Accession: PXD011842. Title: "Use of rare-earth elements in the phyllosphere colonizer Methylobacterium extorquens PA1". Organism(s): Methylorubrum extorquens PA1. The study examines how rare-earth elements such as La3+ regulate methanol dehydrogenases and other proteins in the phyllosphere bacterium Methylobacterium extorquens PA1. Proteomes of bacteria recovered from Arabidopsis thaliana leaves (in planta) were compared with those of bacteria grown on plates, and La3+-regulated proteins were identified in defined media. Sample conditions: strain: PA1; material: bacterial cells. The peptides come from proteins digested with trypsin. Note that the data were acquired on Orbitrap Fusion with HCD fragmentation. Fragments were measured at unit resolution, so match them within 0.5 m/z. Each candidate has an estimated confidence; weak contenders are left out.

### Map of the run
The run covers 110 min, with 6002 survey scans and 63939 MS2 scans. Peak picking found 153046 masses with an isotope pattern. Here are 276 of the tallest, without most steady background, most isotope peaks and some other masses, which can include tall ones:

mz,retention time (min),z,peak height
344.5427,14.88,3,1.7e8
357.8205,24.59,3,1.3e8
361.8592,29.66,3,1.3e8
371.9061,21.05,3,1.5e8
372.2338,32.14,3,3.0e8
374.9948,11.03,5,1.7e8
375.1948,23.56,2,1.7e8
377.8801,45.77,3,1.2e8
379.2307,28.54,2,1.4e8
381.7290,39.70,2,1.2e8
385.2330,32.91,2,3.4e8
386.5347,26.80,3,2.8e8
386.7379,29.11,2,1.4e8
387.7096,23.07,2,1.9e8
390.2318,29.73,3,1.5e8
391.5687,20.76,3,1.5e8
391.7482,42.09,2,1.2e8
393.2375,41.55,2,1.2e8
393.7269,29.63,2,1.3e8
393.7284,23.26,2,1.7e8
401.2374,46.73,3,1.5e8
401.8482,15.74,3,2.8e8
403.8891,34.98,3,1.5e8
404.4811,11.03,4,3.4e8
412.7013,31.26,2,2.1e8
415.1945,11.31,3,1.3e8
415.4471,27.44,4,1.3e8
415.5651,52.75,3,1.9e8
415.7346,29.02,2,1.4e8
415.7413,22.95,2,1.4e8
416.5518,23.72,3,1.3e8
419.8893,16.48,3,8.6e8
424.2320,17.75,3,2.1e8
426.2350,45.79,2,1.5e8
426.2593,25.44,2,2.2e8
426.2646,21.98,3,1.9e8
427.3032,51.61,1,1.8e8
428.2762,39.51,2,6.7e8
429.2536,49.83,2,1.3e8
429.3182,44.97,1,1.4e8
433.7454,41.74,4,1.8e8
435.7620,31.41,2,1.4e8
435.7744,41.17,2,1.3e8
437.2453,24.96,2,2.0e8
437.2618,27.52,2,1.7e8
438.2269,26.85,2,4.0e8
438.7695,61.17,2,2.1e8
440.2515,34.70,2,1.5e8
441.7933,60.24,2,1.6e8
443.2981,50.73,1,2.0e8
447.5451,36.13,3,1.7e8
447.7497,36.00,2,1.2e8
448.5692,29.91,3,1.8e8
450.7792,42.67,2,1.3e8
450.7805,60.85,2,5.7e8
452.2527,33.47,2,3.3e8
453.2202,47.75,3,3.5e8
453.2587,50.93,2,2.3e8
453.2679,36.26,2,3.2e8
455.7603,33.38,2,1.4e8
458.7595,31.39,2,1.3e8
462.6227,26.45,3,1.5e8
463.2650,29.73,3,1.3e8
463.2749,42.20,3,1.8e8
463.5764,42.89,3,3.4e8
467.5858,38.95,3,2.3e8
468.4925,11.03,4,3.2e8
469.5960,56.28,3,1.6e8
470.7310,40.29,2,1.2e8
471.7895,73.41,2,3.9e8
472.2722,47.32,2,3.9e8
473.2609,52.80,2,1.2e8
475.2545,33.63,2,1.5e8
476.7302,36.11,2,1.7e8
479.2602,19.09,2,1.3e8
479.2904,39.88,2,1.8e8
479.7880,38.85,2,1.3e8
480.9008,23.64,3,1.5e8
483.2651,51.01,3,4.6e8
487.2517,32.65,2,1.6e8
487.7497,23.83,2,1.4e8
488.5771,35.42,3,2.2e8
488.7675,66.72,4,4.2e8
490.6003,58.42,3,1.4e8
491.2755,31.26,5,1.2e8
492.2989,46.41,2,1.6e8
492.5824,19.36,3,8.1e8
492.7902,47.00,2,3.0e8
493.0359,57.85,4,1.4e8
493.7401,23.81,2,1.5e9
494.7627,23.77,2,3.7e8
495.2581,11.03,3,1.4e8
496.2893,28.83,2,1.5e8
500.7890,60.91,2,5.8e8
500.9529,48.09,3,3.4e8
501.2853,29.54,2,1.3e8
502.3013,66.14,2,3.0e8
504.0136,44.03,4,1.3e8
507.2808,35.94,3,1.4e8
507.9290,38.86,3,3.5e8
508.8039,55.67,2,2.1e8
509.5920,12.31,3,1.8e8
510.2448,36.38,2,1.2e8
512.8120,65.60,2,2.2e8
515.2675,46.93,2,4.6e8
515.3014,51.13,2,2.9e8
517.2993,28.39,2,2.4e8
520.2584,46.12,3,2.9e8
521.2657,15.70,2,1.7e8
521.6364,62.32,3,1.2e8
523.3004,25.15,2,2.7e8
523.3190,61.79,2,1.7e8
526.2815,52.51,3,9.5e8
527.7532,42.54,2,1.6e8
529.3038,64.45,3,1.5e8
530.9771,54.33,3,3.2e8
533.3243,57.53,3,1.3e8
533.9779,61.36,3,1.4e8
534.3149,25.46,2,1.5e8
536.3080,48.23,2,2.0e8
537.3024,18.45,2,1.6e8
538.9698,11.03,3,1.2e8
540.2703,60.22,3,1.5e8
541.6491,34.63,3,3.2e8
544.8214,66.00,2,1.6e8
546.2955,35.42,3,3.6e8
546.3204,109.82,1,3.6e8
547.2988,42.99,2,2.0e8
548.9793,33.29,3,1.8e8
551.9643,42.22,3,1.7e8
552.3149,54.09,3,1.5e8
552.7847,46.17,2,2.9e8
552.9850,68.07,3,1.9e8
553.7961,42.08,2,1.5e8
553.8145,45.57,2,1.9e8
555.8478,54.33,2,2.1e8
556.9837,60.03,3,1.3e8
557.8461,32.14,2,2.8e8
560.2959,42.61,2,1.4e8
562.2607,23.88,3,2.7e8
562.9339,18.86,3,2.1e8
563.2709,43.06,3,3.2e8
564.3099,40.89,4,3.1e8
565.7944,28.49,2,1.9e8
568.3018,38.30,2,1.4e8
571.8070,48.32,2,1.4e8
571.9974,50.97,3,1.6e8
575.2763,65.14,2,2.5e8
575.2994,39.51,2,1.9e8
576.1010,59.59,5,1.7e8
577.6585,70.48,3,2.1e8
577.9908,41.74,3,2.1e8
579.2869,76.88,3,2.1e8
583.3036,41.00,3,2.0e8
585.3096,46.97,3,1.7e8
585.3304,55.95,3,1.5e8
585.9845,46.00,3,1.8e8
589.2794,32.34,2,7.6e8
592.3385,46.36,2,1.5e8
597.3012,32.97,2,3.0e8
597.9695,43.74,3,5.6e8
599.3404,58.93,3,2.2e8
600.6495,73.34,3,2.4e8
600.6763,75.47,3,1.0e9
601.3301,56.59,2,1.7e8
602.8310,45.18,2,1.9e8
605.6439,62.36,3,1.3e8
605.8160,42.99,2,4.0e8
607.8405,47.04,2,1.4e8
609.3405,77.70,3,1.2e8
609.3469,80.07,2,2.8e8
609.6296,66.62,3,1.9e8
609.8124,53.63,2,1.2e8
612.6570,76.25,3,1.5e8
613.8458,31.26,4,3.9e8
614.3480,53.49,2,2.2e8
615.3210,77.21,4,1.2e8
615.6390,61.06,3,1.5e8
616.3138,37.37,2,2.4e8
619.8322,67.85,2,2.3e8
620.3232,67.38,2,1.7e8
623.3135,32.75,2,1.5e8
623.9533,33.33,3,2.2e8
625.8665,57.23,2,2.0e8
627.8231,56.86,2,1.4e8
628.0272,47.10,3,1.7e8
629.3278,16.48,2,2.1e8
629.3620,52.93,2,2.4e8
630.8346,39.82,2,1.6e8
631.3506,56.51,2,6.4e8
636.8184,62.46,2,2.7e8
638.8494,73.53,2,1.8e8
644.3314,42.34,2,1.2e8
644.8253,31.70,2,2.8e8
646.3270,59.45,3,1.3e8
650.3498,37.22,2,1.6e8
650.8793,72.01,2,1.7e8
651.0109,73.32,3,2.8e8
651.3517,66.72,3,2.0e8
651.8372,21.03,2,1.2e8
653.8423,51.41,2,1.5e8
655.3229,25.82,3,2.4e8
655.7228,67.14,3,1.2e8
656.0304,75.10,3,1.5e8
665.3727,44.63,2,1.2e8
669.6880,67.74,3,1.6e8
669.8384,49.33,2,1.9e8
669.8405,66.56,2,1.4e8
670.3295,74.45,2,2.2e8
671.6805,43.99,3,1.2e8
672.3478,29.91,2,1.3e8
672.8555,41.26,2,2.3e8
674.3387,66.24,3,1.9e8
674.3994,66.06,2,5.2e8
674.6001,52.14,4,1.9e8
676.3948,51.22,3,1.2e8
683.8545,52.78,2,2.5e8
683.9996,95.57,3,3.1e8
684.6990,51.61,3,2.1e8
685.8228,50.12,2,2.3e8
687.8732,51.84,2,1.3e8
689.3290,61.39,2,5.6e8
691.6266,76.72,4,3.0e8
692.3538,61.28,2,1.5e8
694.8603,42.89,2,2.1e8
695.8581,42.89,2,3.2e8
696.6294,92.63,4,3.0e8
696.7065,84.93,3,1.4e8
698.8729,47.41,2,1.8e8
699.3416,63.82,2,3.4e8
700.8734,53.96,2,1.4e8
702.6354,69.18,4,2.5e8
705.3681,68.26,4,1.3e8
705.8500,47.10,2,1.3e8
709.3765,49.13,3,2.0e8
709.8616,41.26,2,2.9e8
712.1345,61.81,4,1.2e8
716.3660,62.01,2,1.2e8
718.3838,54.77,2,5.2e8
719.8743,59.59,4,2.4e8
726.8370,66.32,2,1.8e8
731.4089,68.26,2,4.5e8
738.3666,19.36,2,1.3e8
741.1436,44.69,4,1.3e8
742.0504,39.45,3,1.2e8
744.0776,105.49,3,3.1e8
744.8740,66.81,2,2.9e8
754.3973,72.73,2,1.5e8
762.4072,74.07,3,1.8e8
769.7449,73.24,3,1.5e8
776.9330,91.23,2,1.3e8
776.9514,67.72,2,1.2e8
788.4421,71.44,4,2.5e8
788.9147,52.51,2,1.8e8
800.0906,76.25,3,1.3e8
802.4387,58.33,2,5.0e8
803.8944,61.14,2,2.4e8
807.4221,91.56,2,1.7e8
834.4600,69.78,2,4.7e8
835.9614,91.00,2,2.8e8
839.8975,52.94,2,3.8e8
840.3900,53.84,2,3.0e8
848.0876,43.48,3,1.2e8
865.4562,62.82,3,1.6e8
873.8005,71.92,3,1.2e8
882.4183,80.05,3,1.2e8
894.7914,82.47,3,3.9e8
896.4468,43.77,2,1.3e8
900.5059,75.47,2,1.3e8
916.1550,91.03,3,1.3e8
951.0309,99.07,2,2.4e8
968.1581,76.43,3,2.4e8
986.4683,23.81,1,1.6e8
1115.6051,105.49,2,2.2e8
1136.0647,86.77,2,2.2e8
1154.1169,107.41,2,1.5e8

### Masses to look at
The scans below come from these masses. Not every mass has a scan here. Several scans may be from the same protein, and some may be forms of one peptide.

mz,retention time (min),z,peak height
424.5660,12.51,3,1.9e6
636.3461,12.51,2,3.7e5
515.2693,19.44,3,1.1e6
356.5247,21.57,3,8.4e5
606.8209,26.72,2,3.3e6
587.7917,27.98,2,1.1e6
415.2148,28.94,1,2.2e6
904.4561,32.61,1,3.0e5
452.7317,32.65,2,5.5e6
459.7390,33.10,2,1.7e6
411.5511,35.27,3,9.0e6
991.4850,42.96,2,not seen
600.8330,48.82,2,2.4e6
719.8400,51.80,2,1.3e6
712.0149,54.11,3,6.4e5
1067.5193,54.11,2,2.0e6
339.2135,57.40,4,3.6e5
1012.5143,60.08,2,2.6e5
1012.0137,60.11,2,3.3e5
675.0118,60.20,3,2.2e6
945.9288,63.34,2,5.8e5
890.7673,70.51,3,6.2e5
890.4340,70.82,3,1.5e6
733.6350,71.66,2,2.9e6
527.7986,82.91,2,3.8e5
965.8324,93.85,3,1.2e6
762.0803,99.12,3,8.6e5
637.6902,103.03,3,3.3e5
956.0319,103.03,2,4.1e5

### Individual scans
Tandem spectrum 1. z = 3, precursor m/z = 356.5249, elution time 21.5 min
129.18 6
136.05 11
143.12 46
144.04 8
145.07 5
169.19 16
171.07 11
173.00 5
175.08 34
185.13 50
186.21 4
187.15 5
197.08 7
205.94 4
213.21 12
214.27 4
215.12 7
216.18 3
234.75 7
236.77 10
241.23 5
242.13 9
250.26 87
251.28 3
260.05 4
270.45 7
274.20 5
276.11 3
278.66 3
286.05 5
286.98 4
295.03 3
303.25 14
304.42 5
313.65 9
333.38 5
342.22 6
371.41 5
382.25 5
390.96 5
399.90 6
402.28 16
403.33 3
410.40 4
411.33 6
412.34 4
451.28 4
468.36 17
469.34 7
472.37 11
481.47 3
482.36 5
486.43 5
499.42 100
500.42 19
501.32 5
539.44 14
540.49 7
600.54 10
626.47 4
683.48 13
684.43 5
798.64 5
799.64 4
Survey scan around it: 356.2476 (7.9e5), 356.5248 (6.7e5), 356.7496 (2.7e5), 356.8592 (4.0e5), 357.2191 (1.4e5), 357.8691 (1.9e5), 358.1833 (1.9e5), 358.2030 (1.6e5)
Possible peptides:
#1 GLVDGSAGHVR: 99%
Fragment ions: a2 = 143.12, y1 = 175.08, y4 = 468.36, y5 = 539.44, y7 = 683.48, b2 = 171.07, b7 = 600.54, y6++ = 313.65, a3 = 242.13, y4 M+1 = 469.34, y3 = 411.33, y8++ = 399.90, y2 = 274.20, y7 M+1 = 684.43, y6 = 626.47

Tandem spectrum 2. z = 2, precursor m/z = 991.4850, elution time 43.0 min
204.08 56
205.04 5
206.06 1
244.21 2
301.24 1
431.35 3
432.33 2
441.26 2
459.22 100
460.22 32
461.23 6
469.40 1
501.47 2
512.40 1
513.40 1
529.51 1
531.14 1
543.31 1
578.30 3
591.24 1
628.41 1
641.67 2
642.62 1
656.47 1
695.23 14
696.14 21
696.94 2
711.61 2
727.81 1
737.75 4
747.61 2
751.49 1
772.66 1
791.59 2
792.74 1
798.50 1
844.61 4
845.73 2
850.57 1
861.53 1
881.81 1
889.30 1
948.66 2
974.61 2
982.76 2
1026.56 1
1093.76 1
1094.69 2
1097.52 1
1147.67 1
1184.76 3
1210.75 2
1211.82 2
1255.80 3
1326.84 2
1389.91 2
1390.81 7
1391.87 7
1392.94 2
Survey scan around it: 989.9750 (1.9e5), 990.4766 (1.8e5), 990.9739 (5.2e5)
Possible peptides:
#1 VALDEGAAASADTVAQAHER: 90%
Fragment ions: y11 = 1184.76, y12 = 1255.80, y13 = 1326.84, p-H2O++ = 982.76, y6 = 711.61, y3 = 441.26

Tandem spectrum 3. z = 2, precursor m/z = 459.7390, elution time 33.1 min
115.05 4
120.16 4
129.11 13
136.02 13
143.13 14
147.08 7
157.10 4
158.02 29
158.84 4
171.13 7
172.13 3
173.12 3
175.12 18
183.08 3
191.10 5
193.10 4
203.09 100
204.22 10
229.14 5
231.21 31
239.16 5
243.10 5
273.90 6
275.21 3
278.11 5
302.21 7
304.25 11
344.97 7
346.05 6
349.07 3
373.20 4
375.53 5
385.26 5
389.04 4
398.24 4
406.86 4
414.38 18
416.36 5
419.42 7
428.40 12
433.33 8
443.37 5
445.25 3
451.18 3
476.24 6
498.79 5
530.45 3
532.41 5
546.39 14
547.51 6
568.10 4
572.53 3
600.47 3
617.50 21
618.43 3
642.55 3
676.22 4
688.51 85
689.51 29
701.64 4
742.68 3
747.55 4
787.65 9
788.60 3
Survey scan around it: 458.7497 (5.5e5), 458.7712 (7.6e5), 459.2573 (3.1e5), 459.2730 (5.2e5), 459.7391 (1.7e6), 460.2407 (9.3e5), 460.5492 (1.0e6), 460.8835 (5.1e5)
Possible peptides:
#1 MVAALEER: 99%
Fragment ions: a2 = 203.09, y6 = 688.51, b2 = 231.21, y6 M+1 = 689.51, y5 = 617.50, y1 = 175.12, y4 = 546.39, y2 = 304.25, y7 = 787.65, y3 = 433.33, b3 = 302.21, y4 M+1 = 547.51, b4 = 373.20, y7 M+1 = 788.60, y5 M+1 = 618.43

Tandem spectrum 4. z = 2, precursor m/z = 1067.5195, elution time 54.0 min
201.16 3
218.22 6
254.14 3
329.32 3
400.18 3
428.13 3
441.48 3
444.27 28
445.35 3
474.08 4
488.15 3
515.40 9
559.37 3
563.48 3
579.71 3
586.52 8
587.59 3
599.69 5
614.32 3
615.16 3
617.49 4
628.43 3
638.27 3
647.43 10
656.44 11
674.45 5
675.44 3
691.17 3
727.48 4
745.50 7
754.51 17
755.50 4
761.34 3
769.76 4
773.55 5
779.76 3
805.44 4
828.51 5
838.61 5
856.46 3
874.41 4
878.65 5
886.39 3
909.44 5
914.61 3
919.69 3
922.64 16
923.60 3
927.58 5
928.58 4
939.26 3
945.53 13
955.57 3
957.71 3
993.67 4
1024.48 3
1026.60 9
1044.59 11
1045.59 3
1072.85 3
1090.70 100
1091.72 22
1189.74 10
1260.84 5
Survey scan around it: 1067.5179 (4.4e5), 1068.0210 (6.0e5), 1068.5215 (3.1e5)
Possible peptides:
#1 ASLDDDGAEAVPAPAPAAAPEAK: 99%
Fragment ions: y12 = 1090.70, y4 = 444.27, y12 M+1 = 1091.72, y8 = 754.51, y10 = 922.64, b10 = 945.53, b11 = 1044.59, b7-H2O = 656.44, y13 = 1189.74, b11-H2O = 1026.60, y5 = 515.40, y6 = 586.52, b8 = 745.50, y2 = 218.22, b7 = 674.45, b10-H2O = 927.58, y14 = 1260.84, b8-H2O = 727.48, b6 = 617.49, y8 M+1 = 755.50, b9 = 874.41, y11 = 993.67, y6 M+1 = 587.59, b11 M+1 = 1045.59, y4 M+1 = 445.35, y10 M+1 = 923.60, b9-H2O = 856.46, y3-H2O = 329.32, b7 M+1 = 675.44, y2-NH3 = 201.16

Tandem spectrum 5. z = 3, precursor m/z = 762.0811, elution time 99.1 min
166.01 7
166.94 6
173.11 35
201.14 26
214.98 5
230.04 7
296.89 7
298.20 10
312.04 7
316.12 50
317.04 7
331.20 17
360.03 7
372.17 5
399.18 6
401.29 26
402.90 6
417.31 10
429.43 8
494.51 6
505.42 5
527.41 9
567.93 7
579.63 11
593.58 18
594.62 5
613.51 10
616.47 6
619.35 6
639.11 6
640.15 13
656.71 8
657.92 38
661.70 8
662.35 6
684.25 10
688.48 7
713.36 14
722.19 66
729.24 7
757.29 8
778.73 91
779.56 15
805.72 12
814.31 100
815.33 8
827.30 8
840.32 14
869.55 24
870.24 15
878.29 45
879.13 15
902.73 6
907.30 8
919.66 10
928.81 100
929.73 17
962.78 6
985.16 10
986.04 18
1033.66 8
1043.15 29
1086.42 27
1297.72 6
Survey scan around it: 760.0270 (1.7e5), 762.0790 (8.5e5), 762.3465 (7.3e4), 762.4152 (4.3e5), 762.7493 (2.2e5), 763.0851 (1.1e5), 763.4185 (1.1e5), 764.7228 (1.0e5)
Possible peptides:
#1 LSDITQALEQGGASLGALLDRR: 99%
Fragment ions: y18++ = 928.81, y16++ = 814.31, y15++ = 778.73, y14++ = 722.19, b3 = 316.12, y17++ = 878.29, a2 = 173.11, y21++ = 1086.42, b2 = 201.14, y12++ = 593.58, y2 = 331.20, y14-NH3++ or y14-H2O++ = 713.36, y19++ = 985.16, b3-H2O = 298.20, y20-H2O++ = 1033.66, y2++ = 166.01, b7 = 729.24, y6++ = 372.17

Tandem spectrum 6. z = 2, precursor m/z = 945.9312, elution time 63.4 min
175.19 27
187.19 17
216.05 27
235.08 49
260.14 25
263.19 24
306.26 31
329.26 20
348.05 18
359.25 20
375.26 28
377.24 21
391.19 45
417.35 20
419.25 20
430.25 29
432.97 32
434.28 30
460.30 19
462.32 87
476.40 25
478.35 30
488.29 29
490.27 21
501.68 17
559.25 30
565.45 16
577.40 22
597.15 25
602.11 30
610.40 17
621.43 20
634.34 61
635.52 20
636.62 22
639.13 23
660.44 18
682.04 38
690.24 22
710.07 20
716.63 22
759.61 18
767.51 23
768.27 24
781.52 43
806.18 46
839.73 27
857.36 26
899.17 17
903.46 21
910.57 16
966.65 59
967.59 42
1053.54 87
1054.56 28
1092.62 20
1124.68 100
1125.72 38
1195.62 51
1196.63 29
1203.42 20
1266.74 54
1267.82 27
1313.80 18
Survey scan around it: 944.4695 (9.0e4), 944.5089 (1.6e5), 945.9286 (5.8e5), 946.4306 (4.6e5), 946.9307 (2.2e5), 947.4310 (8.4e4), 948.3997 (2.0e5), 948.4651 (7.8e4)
Possible peptides:
#1 MMQSFAAASGQFGDSVTR: 99%
Fragment ions: y11 = 1124.68, y10 = 1053.54, y4 = 462.32, y6 = 634.34, y9 = 966.65, y13 = 1266.74, y12 = 1195.62, a2 = 235.08, b3 = 391.19, y7 = 781.52, y9 M+1 = 967.59, y11 M+1 = 1125.72, b4 = 478.35, y12 M+1 = 1196.63, y3 = 375.26, y10 M+1 = 1054.56, y1 = 175.19, y13 M+1 = 1267.82, b2 = 263.19, b7 = 767.51, y5 = 577.40, y6 M+1 = 635.52, b4-H2O = 460.30

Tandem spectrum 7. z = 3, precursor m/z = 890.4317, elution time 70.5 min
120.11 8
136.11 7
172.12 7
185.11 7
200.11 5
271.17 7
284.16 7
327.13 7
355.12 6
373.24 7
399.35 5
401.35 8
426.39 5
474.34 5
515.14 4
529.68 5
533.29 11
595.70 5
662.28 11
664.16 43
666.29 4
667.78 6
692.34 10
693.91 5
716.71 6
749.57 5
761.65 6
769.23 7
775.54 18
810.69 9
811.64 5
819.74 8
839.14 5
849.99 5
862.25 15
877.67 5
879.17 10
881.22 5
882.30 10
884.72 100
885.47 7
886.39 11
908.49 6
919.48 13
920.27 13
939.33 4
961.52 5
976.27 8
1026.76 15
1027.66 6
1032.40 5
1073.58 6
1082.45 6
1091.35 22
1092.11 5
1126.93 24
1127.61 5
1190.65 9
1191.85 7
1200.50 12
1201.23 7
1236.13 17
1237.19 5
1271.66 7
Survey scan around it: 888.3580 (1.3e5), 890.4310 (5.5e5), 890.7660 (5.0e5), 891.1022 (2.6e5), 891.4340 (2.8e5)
Possible peptides:
#1 QAAFAETLDGQRDAYASVIEEGTAR: 99%
Fragment ions: p-H2O+++ = 884.72, y21++ = 1126.93, y20++ = 1091.35, y7 = 775.54, y19++ = 1026.76, y16++ = 862.25, y17++ or a9 = 919.48, y22++ = 1200.50, y5 = 533.29, y6 = 662.28, b15-H2O++ = 810.69, imm F = 120.11, b15++ = 819.74, y18++ = 976.27, imm Y = 136.11, b3 = 271.17, a2 = 172.12, y10 = 1032.40, b2 = 200.11, y9 = 961.52

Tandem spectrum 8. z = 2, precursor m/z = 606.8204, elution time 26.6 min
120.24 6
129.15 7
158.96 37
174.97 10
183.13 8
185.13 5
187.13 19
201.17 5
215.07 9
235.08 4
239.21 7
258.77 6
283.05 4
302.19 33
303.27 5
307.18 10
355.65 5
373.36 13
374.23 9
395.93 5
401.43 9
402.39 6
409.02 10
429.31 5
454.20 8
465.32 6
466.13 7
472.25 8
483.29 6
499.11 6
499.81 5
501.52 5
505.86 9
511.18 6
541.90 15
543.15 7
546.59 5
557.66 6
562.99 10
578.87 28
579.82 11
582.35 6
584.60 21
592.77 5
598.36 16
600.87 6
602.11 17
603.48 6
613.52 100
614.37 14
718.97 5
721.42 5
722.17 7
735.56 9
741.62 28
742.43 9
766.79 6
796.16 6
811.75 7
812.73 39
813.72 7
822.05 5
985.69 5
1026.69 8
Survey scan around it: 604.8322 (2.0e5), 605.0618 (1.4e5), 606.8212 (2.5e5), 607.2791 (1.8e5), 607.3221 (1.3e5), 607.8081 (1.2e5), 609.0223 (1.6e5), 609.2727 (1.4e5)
Possible peptides:
#1 SVDVAQPAAQAR: 99%
Fragment ions: y6 = 613.52, y8 = 812.73, a2 = 158.96, b3 = 302.19, y7 = 741.62, b2 = 187.13, y6 M+1 = 614.37, a4 = 373.36, y6++ = 307.18, b4 = 401.43, y7 M+1 = 742.43, y10 = 1026.69, b5-H2O = 454.20, b5 = 472.25, y8 M+1 = 813.72, b6-H2O = 582.35

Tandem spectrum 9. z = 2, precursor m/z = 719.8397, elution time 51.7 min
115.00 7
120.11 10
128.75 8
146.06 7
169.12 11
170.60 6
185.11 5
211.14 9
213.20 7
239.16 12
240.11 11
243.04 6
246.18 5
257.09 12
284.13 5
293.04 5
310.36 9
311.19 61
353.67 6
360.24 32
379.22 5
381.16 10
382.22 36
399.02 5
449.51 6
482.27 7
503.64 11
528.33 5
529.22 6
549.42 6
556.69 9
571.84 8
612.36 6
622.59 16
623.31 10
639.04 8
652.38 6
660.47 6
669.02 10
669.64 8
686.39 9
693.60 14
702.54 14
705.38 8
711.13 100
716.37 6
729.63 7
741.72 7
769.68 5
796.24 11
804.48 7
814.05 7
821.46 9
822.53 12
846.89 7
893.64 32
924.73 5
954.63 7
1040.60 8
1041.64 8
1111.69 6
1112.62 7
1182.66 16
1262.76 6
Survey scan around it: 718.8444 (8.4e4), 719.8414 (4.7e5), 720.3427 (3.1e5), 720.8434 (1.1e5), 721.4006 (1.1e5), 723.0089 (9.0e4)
Possible peptides:
#1 QQAAFAEAFDGQR: 99%
Fragment ions: p-H2O++ = 711.13, b3-NH3 = 311.19, b4-NH3 = 382.22, y3 = 360.24, y8 = 893.64, y11 = 1182.66, y5 = 622.59, y6 = 693.60, b2-H2O = 239.16, y7 = 822.53, b2 = 257.09, imm F = 120.11, b4-H2O = 381.16, b3-H2O = 310.36, y10++ = 556.69, y9 = 1040.60, b7-NH3 = 729.63, y7-H2O = 804.48, b5-NH3 = 529.22, y10 = 1111.69, b5-H2O = 528.33

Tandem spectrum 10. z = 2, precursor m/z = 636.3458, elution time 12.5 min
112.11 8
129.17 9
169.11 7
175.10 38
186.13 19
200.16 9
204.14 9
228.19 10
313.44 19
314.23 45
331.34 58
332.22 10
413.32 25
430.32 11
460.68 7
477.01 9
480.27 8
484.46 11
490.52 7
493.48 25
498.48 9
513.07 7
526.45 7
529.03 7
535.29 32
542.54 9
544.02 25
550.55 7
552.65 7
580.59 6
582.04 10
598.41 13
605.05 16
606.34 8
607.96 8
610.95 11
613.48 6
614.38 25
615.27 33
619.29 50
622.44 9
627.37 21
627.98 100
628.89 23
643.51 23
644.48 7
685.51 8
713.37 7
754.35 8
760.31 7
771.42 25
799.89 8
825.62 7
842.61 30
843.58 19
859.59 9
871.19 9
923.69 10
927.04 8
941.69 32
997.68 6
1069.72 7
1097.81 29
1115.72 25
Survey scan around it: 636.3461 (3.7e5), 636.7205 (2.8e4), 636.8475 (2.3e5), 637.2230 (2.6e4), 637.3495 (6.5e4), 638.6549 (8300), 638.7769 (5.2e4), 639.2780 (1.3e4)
Possible peptides:
#1 GQQVAQTVERR: 99%
Fragment ions: y2 = 331.34, b3 = 314.23, y1 = 175.10, b9 = 941.69, b10 = 1097.81, b4 = 413.32, y6-NH3 = 771.42, y9++ = 544.02, y5-NH3 = 643.51, p-H2O++ = 627.37, b2 = 186.13, y2-H2O = 313.44, y7++ = 430.32, b5 = 484.46, b9-H2O = 923.69, y7 = 859.59, a7 = 685.51, y10++ = 607.96, y5-NH3 M+1 = 644.48, b7 = 713.37, b2-NH3 = 169.11

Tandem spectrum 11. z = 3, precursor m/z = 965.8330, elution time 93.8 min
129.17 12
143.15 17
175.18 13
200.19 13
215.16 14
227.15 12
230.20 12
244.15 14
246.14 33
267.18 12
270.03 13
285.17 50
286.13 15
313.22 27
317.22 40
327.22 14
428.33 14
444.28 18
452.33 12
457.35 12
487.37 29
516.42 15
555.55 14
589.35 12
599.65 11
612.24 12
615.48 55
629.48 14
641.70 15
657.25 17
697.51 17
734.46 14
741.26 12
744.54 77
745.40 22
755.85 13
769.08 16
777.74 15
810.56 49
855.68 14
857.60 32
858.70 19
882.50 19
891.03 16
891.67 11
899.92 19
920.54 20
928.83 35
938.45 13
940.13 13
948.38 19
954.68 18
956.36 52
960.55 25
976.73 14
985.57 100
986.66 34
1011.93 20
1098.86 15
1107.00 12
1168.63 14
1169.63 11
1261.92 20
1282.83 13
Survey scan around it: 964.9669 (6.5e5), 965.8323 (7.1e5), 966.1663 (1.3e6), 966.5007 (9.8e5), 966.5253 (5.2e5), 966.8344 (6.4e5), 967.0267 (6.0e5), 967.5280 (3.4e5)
Possible peptides:
#1 IENANDGLKDLVGGASENLGAIEQGLAAR: 99%
Fragment ions: y10 = 985.57, y7 = 744.54, y6 = 615.48, b19++ = 956.36, y3 = 317.22, y9 = 928.83, y10 M+1 = 986.66, y2 = 246.14, y8 = 857.60, y5 = 487.37, y7 M+1 = 745.40, b18++ = 899.92, y8 M+1 = 858.70, b6 = 657.25, b16-H2O++ = 769.08, y11 = 1098.86, b15++ = 734.46, b4 = 428.33, y1 = 175.18, b9-NH3 = 938.45, b12 = 1282.83

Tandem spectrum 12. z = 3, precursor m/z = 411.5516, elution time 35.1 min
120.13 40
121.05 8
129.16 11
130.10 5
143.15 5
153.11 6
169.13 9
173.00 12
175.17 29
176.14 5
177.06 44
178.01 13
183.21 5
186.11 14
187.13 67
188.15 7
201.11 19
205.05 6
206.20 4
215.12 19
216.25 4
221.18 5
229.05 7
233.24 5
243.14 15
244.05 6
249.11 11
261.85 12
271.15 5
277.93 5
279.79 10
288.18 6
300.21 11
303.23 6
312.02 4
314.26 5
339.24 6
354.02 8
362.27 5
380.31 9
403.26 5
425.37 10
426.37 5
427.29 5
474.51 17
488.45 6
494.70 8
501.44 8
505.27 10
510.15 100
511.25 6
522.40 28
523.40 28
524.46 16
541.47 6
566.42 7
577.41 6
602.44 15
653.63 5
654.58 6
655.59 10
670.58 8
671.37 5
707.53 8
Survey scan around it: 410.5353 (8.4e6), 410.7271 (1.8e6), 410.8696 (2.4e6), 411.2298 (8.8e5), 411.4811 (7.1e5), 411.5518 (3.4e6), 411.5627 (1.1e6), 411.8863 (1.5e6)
Possible peptides:
#1 AGEIRTMLDAR: 30%
#2 QMPRASSWIR picked at isotope +1: 5%
Different peptides fit this precursor.
Fragment ions, assuming the first: y1 = 175.17, y4 = 474.51, b2 = 129.16, b7++ = 380.31, y6++ = 354.02, b9++ = 494.70, y8++ = 488.45, y5++ = 303.23

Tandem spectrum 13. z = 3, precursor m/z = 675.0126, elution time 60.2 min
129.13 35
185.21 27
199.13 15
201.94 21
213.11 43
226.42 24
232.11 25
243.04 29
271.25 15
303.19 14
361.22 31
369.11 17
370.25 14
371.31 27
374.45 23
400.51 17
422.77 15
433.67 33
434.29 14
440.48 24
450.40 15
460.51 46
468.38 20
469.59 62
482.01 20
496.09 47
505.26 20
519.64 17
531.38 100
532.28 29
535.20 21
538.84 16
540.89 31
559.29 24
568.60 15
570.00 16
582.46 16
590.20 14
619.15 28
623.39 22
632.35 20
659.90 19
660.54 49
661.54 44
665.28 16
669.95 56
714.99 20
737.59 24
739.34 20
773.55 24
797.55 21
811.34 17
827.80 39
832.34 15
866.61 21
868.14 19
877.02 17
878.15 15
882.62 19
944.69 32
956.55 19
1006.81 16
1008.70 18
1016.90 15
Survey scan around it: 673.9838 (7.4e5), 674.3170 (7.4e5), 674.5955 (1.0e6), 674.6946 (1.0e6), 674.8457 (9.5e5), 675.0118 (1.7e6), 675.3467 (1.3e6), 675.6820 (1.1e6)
Possible peptides:
#1 TGTHVGALEAAAGNLEAVEGR: 99%
Fragment ions: y5 = 531.38, b10++ = 469.59, y6 = 660.54, b11-H2O++ or b5 = 496.09, y4 = 460.51, b9++ = 433.67, y9 = 944.69, y3 = 361.22, y5 M+1 = 532.28, y2 or a3 = 232.11, b8 = 737.59, y7 = 773.55, b9 = 866.61, y18++ = 882.62, b11 = 1008.70, b18++ = 832.34

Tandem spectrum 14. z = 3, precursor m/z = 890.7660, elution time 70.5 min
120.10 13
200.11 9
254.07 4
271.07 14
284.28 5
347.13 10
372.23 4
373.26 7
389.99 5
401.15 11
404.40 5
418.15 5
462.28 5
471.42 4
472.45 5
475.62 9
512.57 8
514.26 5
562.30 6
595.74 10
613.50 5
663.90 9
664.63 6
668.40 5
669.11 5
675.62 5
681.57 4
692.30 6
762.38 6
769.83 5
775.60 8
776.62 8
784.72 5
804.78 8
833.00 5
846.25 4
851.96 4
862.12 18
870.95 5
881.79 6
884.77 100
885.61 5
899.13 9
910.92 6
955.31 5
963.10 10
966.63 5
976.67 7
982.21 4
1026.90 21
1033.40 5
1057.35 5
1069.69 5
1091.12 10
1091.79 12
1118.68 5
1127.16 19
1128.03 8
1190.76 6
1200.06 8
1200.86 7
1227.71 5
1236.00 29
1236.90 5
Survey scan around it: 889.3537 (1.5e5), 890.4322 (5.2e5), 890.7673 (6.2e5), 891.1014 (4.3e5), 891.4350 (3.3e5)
Possible peptides:
#1 QAAFAETLDGQRDAYASVIEEGTAR picked at isotope +1: 80%
#2 QAAFAETLDGQ(deam)RDAYASVIEEGTAR: 10%
The extra dalton could be deamidation or an isotope peak.
Fragment ions, assuming the first: p-H2O+++ = 884.77, y23++ = 1236.00, y19++ = 1026.90, y16++ = 862.12, b3 = 271.07, imm F = 120.10, b4-NH3 = 401.15, y20++ = 1091.12, y3 = 347.13, b2 = 200.11, y7 = 775.60, y22++ = 1200.06, y4 = 404.40, b4 = 418.15, b3-NH3 = 254.07

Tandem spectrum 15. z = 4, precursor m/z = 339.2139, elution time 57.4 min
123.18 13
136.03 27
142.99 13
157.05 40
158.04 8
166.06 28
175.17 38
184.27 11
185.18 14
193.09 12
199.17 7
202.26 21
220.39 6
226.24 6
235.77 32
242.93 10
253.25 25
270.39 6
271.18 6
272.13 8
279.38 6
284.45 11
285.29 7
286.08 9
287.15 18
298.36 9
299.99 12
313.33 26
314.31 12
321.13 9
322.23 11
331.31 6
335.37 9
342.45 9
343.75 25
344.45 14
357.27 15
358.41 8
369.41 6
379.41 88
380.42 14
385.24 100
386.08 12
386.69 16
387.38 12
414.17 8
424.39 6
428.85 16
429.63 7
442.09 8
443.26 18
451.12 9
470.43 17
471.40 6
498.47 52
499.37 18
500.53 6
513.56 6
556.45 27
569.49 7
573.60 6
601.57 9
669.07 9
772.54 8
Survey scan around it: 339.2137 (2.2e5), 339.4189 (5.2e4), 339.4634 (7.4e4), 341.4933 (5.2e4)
Possible peptides:
#1 IRDLVALLERR: 99%
Fragment ions: b3 = 385.24, y6++ = 379.41, b4 = 498.47, y1-H2O = 157.05, y1 = 175.17, y2-H2O = 313.33, y5++ = 343.75, b2-NH3 or y6+++ = 253.25, b4 M+1 = 499.37, y3-NH3 = 443.26, y7++ = 428.85, a3 = 357.27, b3 M+1 = 386.08, b2 = 270.39, y2 = 331.31

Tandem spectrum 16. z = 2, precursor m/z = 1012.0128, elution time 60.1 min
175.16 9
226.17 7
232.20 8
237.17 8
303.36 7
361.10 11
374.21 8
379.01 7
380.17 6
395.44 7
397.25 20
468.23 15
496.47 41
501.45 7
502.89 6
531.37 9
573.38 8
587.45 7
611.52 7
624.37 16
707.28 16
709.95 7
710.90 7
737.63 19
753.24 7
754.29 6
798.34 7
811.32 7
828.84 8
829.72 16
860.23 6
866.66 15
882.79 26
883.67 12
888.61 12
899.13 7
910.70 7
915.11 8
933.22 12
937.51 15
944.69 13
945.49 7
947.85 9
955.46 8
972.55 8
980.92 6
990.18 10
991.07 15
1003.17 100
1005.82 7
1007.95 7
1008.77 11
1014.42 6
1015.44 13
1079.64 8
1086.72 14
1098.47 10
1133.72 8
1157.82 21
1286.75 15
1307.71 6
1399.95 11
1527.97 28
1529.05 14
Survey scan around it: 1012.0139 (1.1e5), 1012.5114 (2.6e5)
The same neutral mass as scan 13, at another charge and at about the same time. Recurring here: scan 13's b8, b9, b11, y5, y9 and y18++.
Possible peptides:
#1 TGTHVGALEAAAGNLEAVEGR: 99%
Fragment ions: p-H2O++ = 1003.17, b5 = 496.47, y16 = 1527.97, y18++ = 882.79, y12 = 1157.82, b4 = 397.25, b8 = 737.63, b7 = 624.37, b10 = 937.51, y13 = 1286.75, b9 = 866.66, y16 M+1 = 1529.05, y11 = 1086.72, y9 = 944.69, y19++ = 933.22, y14 = 1399.95, b11 = 1008.77, y1 = 175.16, y5 = 531.37, b12 = 1079.64, y2 or a3 = 232.20

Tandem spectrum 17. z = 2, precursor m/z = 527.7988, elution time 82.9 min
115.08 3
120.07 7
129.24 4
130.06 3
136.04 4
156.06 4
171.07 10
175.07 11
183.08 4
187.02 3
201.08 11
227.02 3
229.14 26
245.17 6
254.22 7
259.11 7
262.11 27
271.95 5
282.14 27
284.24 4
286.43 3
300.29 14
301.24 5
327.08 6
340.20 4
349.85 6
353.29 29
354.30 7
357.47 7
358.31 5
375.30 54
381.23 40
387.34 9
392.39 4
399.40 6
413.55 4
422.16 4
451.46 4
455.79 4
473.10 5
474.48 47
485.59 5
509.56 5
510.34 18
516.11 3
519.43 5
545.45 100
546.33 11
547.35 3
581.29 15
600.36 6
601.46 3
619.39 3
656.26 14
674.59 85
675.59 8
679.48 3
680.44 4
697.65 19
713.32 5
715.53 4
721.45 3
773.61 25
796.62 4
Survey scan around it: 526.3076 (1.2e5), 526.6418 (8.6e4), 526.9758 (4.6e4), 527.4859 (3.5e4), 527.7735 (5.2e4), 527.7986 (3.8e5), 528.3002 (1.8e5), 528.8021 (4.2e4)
Possible peptides:
#1 (pyro)-QAVVEAVLSR: 99%
Fragment ions: y5 = 545.45, y6 = 674.59, y3 = 375.30, y4 = 474.48, b4 = 381.23, a4 = 353.29, y2 = 262.11, b3 = 282.14, y7 = 773.61, b5 = 510.34, b6 = 581.29, y1 = 175.07, y5 M+1 = 546.33, y7++ = 387.34, y6 M+1 = 675.59, a3 = 254.22, y2-NH3 = 245.17, b7 = 680.44, b2 = 183.08

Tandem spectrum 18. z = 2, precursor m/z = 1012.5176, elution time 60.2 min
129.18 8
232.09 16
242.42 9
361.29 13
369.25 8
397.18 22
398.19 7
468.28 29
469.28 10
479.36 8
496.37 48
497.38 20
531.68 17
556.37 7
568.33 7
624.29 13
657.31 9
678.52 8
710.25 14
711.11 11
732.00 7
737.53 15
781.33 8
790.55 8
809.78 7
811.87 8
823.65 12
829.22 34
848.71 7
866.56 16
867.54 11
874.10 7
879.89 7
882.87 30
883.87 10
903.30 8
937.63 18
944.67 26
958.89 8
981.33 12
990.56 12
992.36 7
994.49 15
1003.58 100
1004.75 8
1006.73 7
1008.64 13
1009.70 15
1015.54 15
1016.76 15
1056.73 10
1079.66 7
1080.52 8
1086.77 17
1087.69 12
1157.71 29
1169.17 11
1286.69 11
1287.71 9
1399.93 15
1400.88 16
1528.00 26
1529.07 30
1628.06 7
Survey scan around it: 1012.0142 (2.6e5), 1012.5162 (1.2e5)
Possible peptides:
#1 TGTHVGALEAAAGNLEAVEGR picked at isotope +1: 99%
Fragment ions: b5 = 496.37, y18++ = 882.87, y16 M+1 = 1529.07, y12 = 1157.71, a5 = 468.28, y9 = 944.67, y16 = 1528.00, b4 = 397.18, b5 M+1 = 497.38, b10 = 937.63, y11 = 1086.77, y2 or a3 = 232.09, y14 M+1 = 1400.88, b9 = 866.56, b8 = 737.53, y14 = 1399.93, y10 = 1015.54, b11 = 1008.64, y3 = 361.29, b7 = 624.29, y11 M+1 = 1087.69, b11-H2O = 990.56, y13 = 1286.69, b9 M+1 = 867.54, y13 M+1 = 1287.71, b3-H2O = 242.42, b5-NH3 = 479.36, a4 = 369.25, b12 = 1079.66, b9-H2O = 848.71, b4 M+1 = 398.19

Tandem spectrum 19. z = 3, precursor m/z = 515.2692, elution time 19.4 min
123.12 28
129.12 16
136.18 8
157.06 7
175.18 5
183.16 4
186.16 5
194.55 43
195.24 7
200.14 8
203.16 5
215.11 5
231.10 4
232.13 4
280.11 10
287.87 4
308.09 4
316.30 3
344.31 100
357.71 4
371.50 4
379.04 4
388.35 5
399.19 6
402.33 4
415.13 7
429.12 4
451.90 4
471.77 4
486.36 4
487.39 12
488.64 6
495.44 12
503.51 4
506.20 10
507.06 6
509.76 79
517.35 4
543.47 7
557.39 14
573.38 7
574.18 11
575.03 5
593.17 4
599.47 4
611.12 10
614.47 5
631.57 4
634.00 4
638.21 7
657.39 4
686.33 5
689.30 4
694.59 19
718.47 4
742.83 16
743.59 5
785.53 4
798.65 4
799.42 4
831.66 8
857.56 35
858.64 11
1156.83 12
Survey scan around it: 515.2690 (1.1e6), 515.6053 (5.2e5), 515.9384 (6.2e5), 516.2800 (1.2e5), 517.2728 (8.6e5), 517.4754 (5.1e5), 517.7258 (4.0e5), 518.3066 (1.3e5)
Possible peptides:
#1 RIEGSAQDIADRGR: 99%
Fragment ions: y6++ = 344.31, p-H2O+++ = 509.76, y3++ = 194.55, b8 = 857.56, y13++ = 694.59, a1 = 129.12, y5-NH3 = 557.39, b11 = 1156.83, b8 M+1 = 858.64, b3++ = 200.14, y11++ = 573.38, y12++ = 638.21, b5 = 543.47, b6 = 614.47, y1 = 175.18, y3 = 388.35, y5++ = 287.87, y4 = 503.51

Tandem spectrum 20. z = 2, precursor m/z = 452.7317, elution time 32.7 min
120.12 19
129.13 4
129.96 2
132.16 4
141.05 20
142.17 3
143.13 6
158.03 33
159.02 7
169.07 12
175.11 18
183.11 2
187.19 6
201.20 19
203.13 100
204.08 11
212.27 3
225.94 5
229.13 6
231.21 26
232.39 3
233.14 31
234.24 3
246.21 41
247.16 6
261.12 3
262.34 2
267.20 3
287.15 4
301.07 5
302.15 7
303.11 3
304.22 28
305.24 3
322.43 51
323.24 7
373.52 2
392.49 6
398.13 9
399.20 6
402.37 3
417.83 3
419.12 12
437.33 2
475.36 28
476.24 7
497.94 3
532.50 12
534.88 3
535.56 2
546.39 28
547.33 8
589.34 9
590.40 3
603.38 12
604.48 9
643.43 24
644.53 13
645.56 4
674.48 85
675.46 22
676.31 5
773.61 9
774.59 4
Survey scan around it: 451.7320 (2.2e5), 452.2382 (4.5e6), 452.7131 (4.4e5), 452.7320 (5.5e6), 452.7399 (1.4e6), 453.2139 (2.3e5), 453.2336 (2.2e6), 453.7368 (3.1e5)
Possible peptides:
#1 MVAALDER: 99%
Fragment ions: a2 = 203.13, y6 = 674.48, y2 = 304.22, b2 = 231.21, y6 M+1 = 675.46, y1 = 175.11, y5 = 603.38, y3 = 419.12, y4 = 532.50, y7 = 773.61, y2-NH3 = 287.15, y7 M+1 = 774.59

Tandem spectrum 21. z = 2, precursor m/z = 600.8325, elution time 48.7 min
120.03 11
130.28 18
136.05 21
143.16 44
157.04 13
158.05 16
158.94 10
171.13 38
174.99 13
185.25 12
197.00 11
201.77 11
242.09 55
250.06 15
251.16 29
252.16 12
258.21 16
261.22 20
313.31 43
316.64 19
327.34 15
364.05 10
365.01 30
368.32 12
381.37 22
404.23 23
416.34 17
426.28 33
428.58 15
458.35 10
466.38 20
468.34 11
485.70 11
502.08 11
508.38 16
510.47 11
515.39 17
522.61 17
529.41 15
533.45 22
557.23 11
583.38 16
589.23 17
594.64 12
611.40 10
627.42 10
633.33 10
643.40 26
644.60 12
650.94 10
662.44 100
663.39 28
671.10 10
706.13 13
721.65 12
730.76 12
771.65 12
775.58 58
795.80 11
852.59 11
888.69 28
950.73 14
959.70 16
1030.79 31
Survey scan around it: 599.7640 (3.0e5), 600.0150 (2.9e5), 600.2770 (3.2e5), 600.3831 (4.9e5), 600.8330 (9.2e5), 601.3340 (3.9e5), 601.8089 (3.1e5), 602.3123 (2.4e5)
Possible peptides:
#1 AVAALIEEGTAR: 99%
Fragment ions: y6 = 662.44, y7 = 775.58, b3 = 242.09, a2 = 143.16, b4 = 313.31, b2 = 171.13, b5 = 426.28, y10 = 1030.79, y8 = 888.69, y6 M+1 = 663.39, y4 = 404.23, y5 = 533.45, y5-H2O = 515.39, y9 = 959.70

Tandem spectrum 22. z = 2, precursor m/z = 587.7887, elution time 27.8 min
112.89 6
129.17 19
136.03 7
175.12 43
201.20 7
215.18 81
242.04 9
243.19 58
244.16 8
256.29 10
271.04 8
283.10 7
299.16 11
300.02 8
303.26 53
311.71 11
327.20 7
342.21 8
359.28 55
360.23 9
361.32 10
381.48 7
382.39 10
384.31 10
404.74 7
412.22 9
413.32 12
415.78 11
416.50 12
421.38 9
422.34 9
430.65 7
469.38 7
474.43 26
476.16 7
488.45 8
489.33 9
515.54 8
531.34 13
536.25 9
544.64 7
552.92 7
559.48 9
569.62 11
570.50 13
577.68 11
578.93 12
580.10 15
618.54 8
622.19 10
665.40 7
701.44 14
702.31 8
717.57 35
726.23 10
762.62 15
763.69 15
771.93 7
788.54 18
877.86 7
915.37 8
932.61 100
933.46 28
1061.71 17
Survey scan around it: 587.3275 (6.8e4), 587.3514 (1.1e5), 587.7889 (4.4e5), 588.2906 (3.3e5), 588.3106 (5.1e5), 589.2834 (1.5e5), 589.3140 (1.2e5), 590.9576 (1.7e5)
Possible peptides:
#1 IEGSAQDIADR: 99%
Fragment ions: y9 = 932.61, a2 = 215.18, b2 = 243.19, y6++ or a4 = 359.28, y1 = 175.12, y6 = 717.57, y9 M+1 = 933.46, y4 = 474.43, y7 = 788.54, y10 = 1061.71, b7 = 701.44, y10++ = 531.34, p-H2O++ = 578.93, y3 = 361.32, b7 M+1 = 702.31

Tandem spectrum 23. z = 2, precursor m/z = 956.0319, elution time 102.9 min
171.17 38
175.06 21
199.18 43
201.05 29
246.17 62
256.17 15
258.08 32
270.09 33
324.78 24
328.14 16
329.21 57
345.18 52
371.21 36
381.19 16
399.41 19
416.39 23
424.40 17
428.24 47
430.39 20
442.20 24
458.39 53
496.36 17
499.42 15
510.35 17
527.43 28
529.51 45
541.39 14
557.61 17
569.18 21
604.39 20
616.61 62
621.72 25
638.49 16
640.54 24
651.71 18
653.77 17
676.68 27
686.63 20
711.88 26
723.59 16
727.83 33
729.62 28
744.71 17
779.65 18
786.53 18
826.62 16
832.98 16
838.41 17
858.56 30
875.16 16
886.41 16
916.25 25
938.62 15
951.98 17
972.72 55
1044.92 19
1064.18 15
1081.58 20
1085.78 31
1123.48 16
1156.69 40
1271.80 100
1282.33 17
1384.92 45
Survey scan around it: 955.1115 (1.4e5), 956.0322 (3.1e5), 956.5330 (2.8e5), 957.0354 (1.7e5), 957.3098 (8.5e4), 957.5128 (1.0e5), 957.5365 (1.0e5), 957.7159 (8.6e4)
Possible peptides:
#1 VVAEQIDALNELSALVAR: 99%
Fragment ions: y12 = 1271.80, y6 = 616.61, y2 = 246.17, y9 = 972.72, y4 = 458.39, y3 = 345.18, y13 = 1384.92, y5 = 529.51, b2 = 199.18, y11 = 1156.69, a2 = 171.17, b3 = 270.09, y10 = 1085.78, y8 = 858.56, b5 = 527.43, y7 = 729.62, b6 = 640.54, y1 = 175.06, b4 = 399.41, b5-NH3 = 510.35, b8 = 826.62, b4-H2O = 381.19, a5 = 499.42

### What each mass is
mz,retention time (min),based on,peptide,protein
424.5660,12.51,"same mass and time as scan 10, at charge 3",GQQVAQTVERR,Apolipoprotein A1/A4/E (A0AAX3WDI4)
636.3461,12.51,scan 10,GQQVAQTVERR,Apolipoprotein A1/A4/E (A0AAX3WDI4)
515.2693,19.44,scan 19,RIEGSAQDIADRGR,Apolipoprotein A1/A4/E (A0AAX3WDI4)
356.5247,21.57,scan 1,GLVDGSAGHVR,Apolipoprotein A1/A4/E (A0AAX3WDI4)
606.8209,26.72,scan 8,SVDVAQPAAQAR,Apolipoprotein A1/A4/E (A0AAX3WDI4)
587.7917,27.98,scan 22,IEGSAQDIADR,Apolipoprotein A1/A4/E (A0AAX3WDI4)
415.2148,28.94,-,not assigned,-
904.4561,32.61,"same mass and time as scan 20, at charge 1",MVAALDER,Apolipoprotein A1/A4/E (A0AAX3WDI4)
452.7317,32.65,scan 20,MVAALDER,Apolipoprotein A1/A4/E (A0AAX3WDI4)
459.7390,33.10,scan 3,MVAALEER,Apolipoprotein A1/A4/E (A0AAX3WDI4)
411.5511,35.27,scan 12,AGEIRTMLDAR (only a guess),"Apolipoprotein A1/A4/E (A0AAX3WDI4), if the peptide is right"
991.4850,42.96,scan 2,VALDEGAAASADTVAQAHER,Apolipoprotein A1/A4/E (A0AAX3WDI4)
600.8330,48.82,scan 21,AVAALIEEGTAR,Apolipoprotein A1/A4/E (A0AAX3WDI4)
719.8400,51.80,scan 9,QQAAFAEAFDGQR,Apolipoprotein A1/A4/E (A0AAX3WDI4)
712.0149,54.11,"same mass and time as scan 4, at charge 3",ASLDDDGAEAVPAPAPAAAPEAK,Apolipoprotein A1/A4/E (A0AAX3WDI4)
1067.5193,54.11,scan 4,ASLDDDGAEAVPAPAPAAAPEAK,Apolipoprotein A1/A4/E (A0AAX3WDI4)
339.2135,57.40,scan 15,IRDLVALLERR,Apolipoprotein A1/A4/E (A0AAX3WDI4)
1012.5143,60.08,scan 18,TGTHVGALEAAAGNLEAVEGR picked at isotope +1,Apolipoprotein A1/A4/E (A0AAX3WDI4)
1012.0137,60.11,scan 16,TGTHVGALEAAAGNLEAVEGR,Apolipoprotein A1/A4/E (A0AAX3WDI4)
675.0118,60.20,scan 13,TGTHVGALEAAAGNLEAVEGR,Apolipoprotein A1/A4/E (A0AAX3WDI4)
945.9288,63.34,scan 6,MMQSFAAASGQFGDSVTR,Apolipoprotein A1/A4/E (A0AAX3WDI4)
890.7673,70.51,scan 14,QAAFAETLDGQRDAYASVIEEGTAR picked at isotope +1 (uncertain),Apolipoprotein A1/A4/E (A0AAX3WDI4)
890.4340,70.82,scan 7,QAAFAETLDGQRDAYASVIEEGTAR,Apolipoprotein A1/A4/E (A0AAX3WDI4)
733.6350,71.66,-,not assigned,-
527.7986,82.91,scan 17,(pyro)-QAVVEAVLSR,Apolipoprotein A1/A4/E (A0AAX3WDI4)
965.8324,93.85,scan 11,IENANDGLKDLVGGASENLGAIEQGLAAR,Apolipoprotein A1/A4/E (A0AAX3WDI4)
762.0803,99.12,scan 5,LSDITQALEQGGASLGALLDRR,Apolipoprotein A1/A4/E (A0AAX3WDI4)
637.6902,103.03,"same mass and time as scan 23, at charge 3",VVAEQIDALNELSALVAR,Apolipoprotein A1/A4/E (A0AAX3WDI4)
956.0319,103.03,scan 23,VVAEQIDALNELSALVAR,Apolipoprotein A1/A4/E (A0AAX3WDI4)

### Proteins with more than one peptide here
- Scans 1, 2, 3, 4, 5, 6, 7, 8, 9, 10, 11, 13, 14, 15, 16, 17, 18, 19, 20, 21, 22 and 23: 19 peptides of Apolipoprotein A1/A4/E (KEC54_25680, A0AAX3WDI4, Methylorubrum extorquens). These scans cover residues 1227-1240, 1327-1337, 1393-1414, 1629-1639, 1778-1788, 1937-1948, 1959-1971, 2021-2028, 2032-2056, 2093-2100, 2255-2274, 2286-2314, 2372-2392, 2401-2410, 2491-2508, 2548-2565, 2569-2580 and 2661-2683 of its 2801 residues. Scan 12 may belong here too.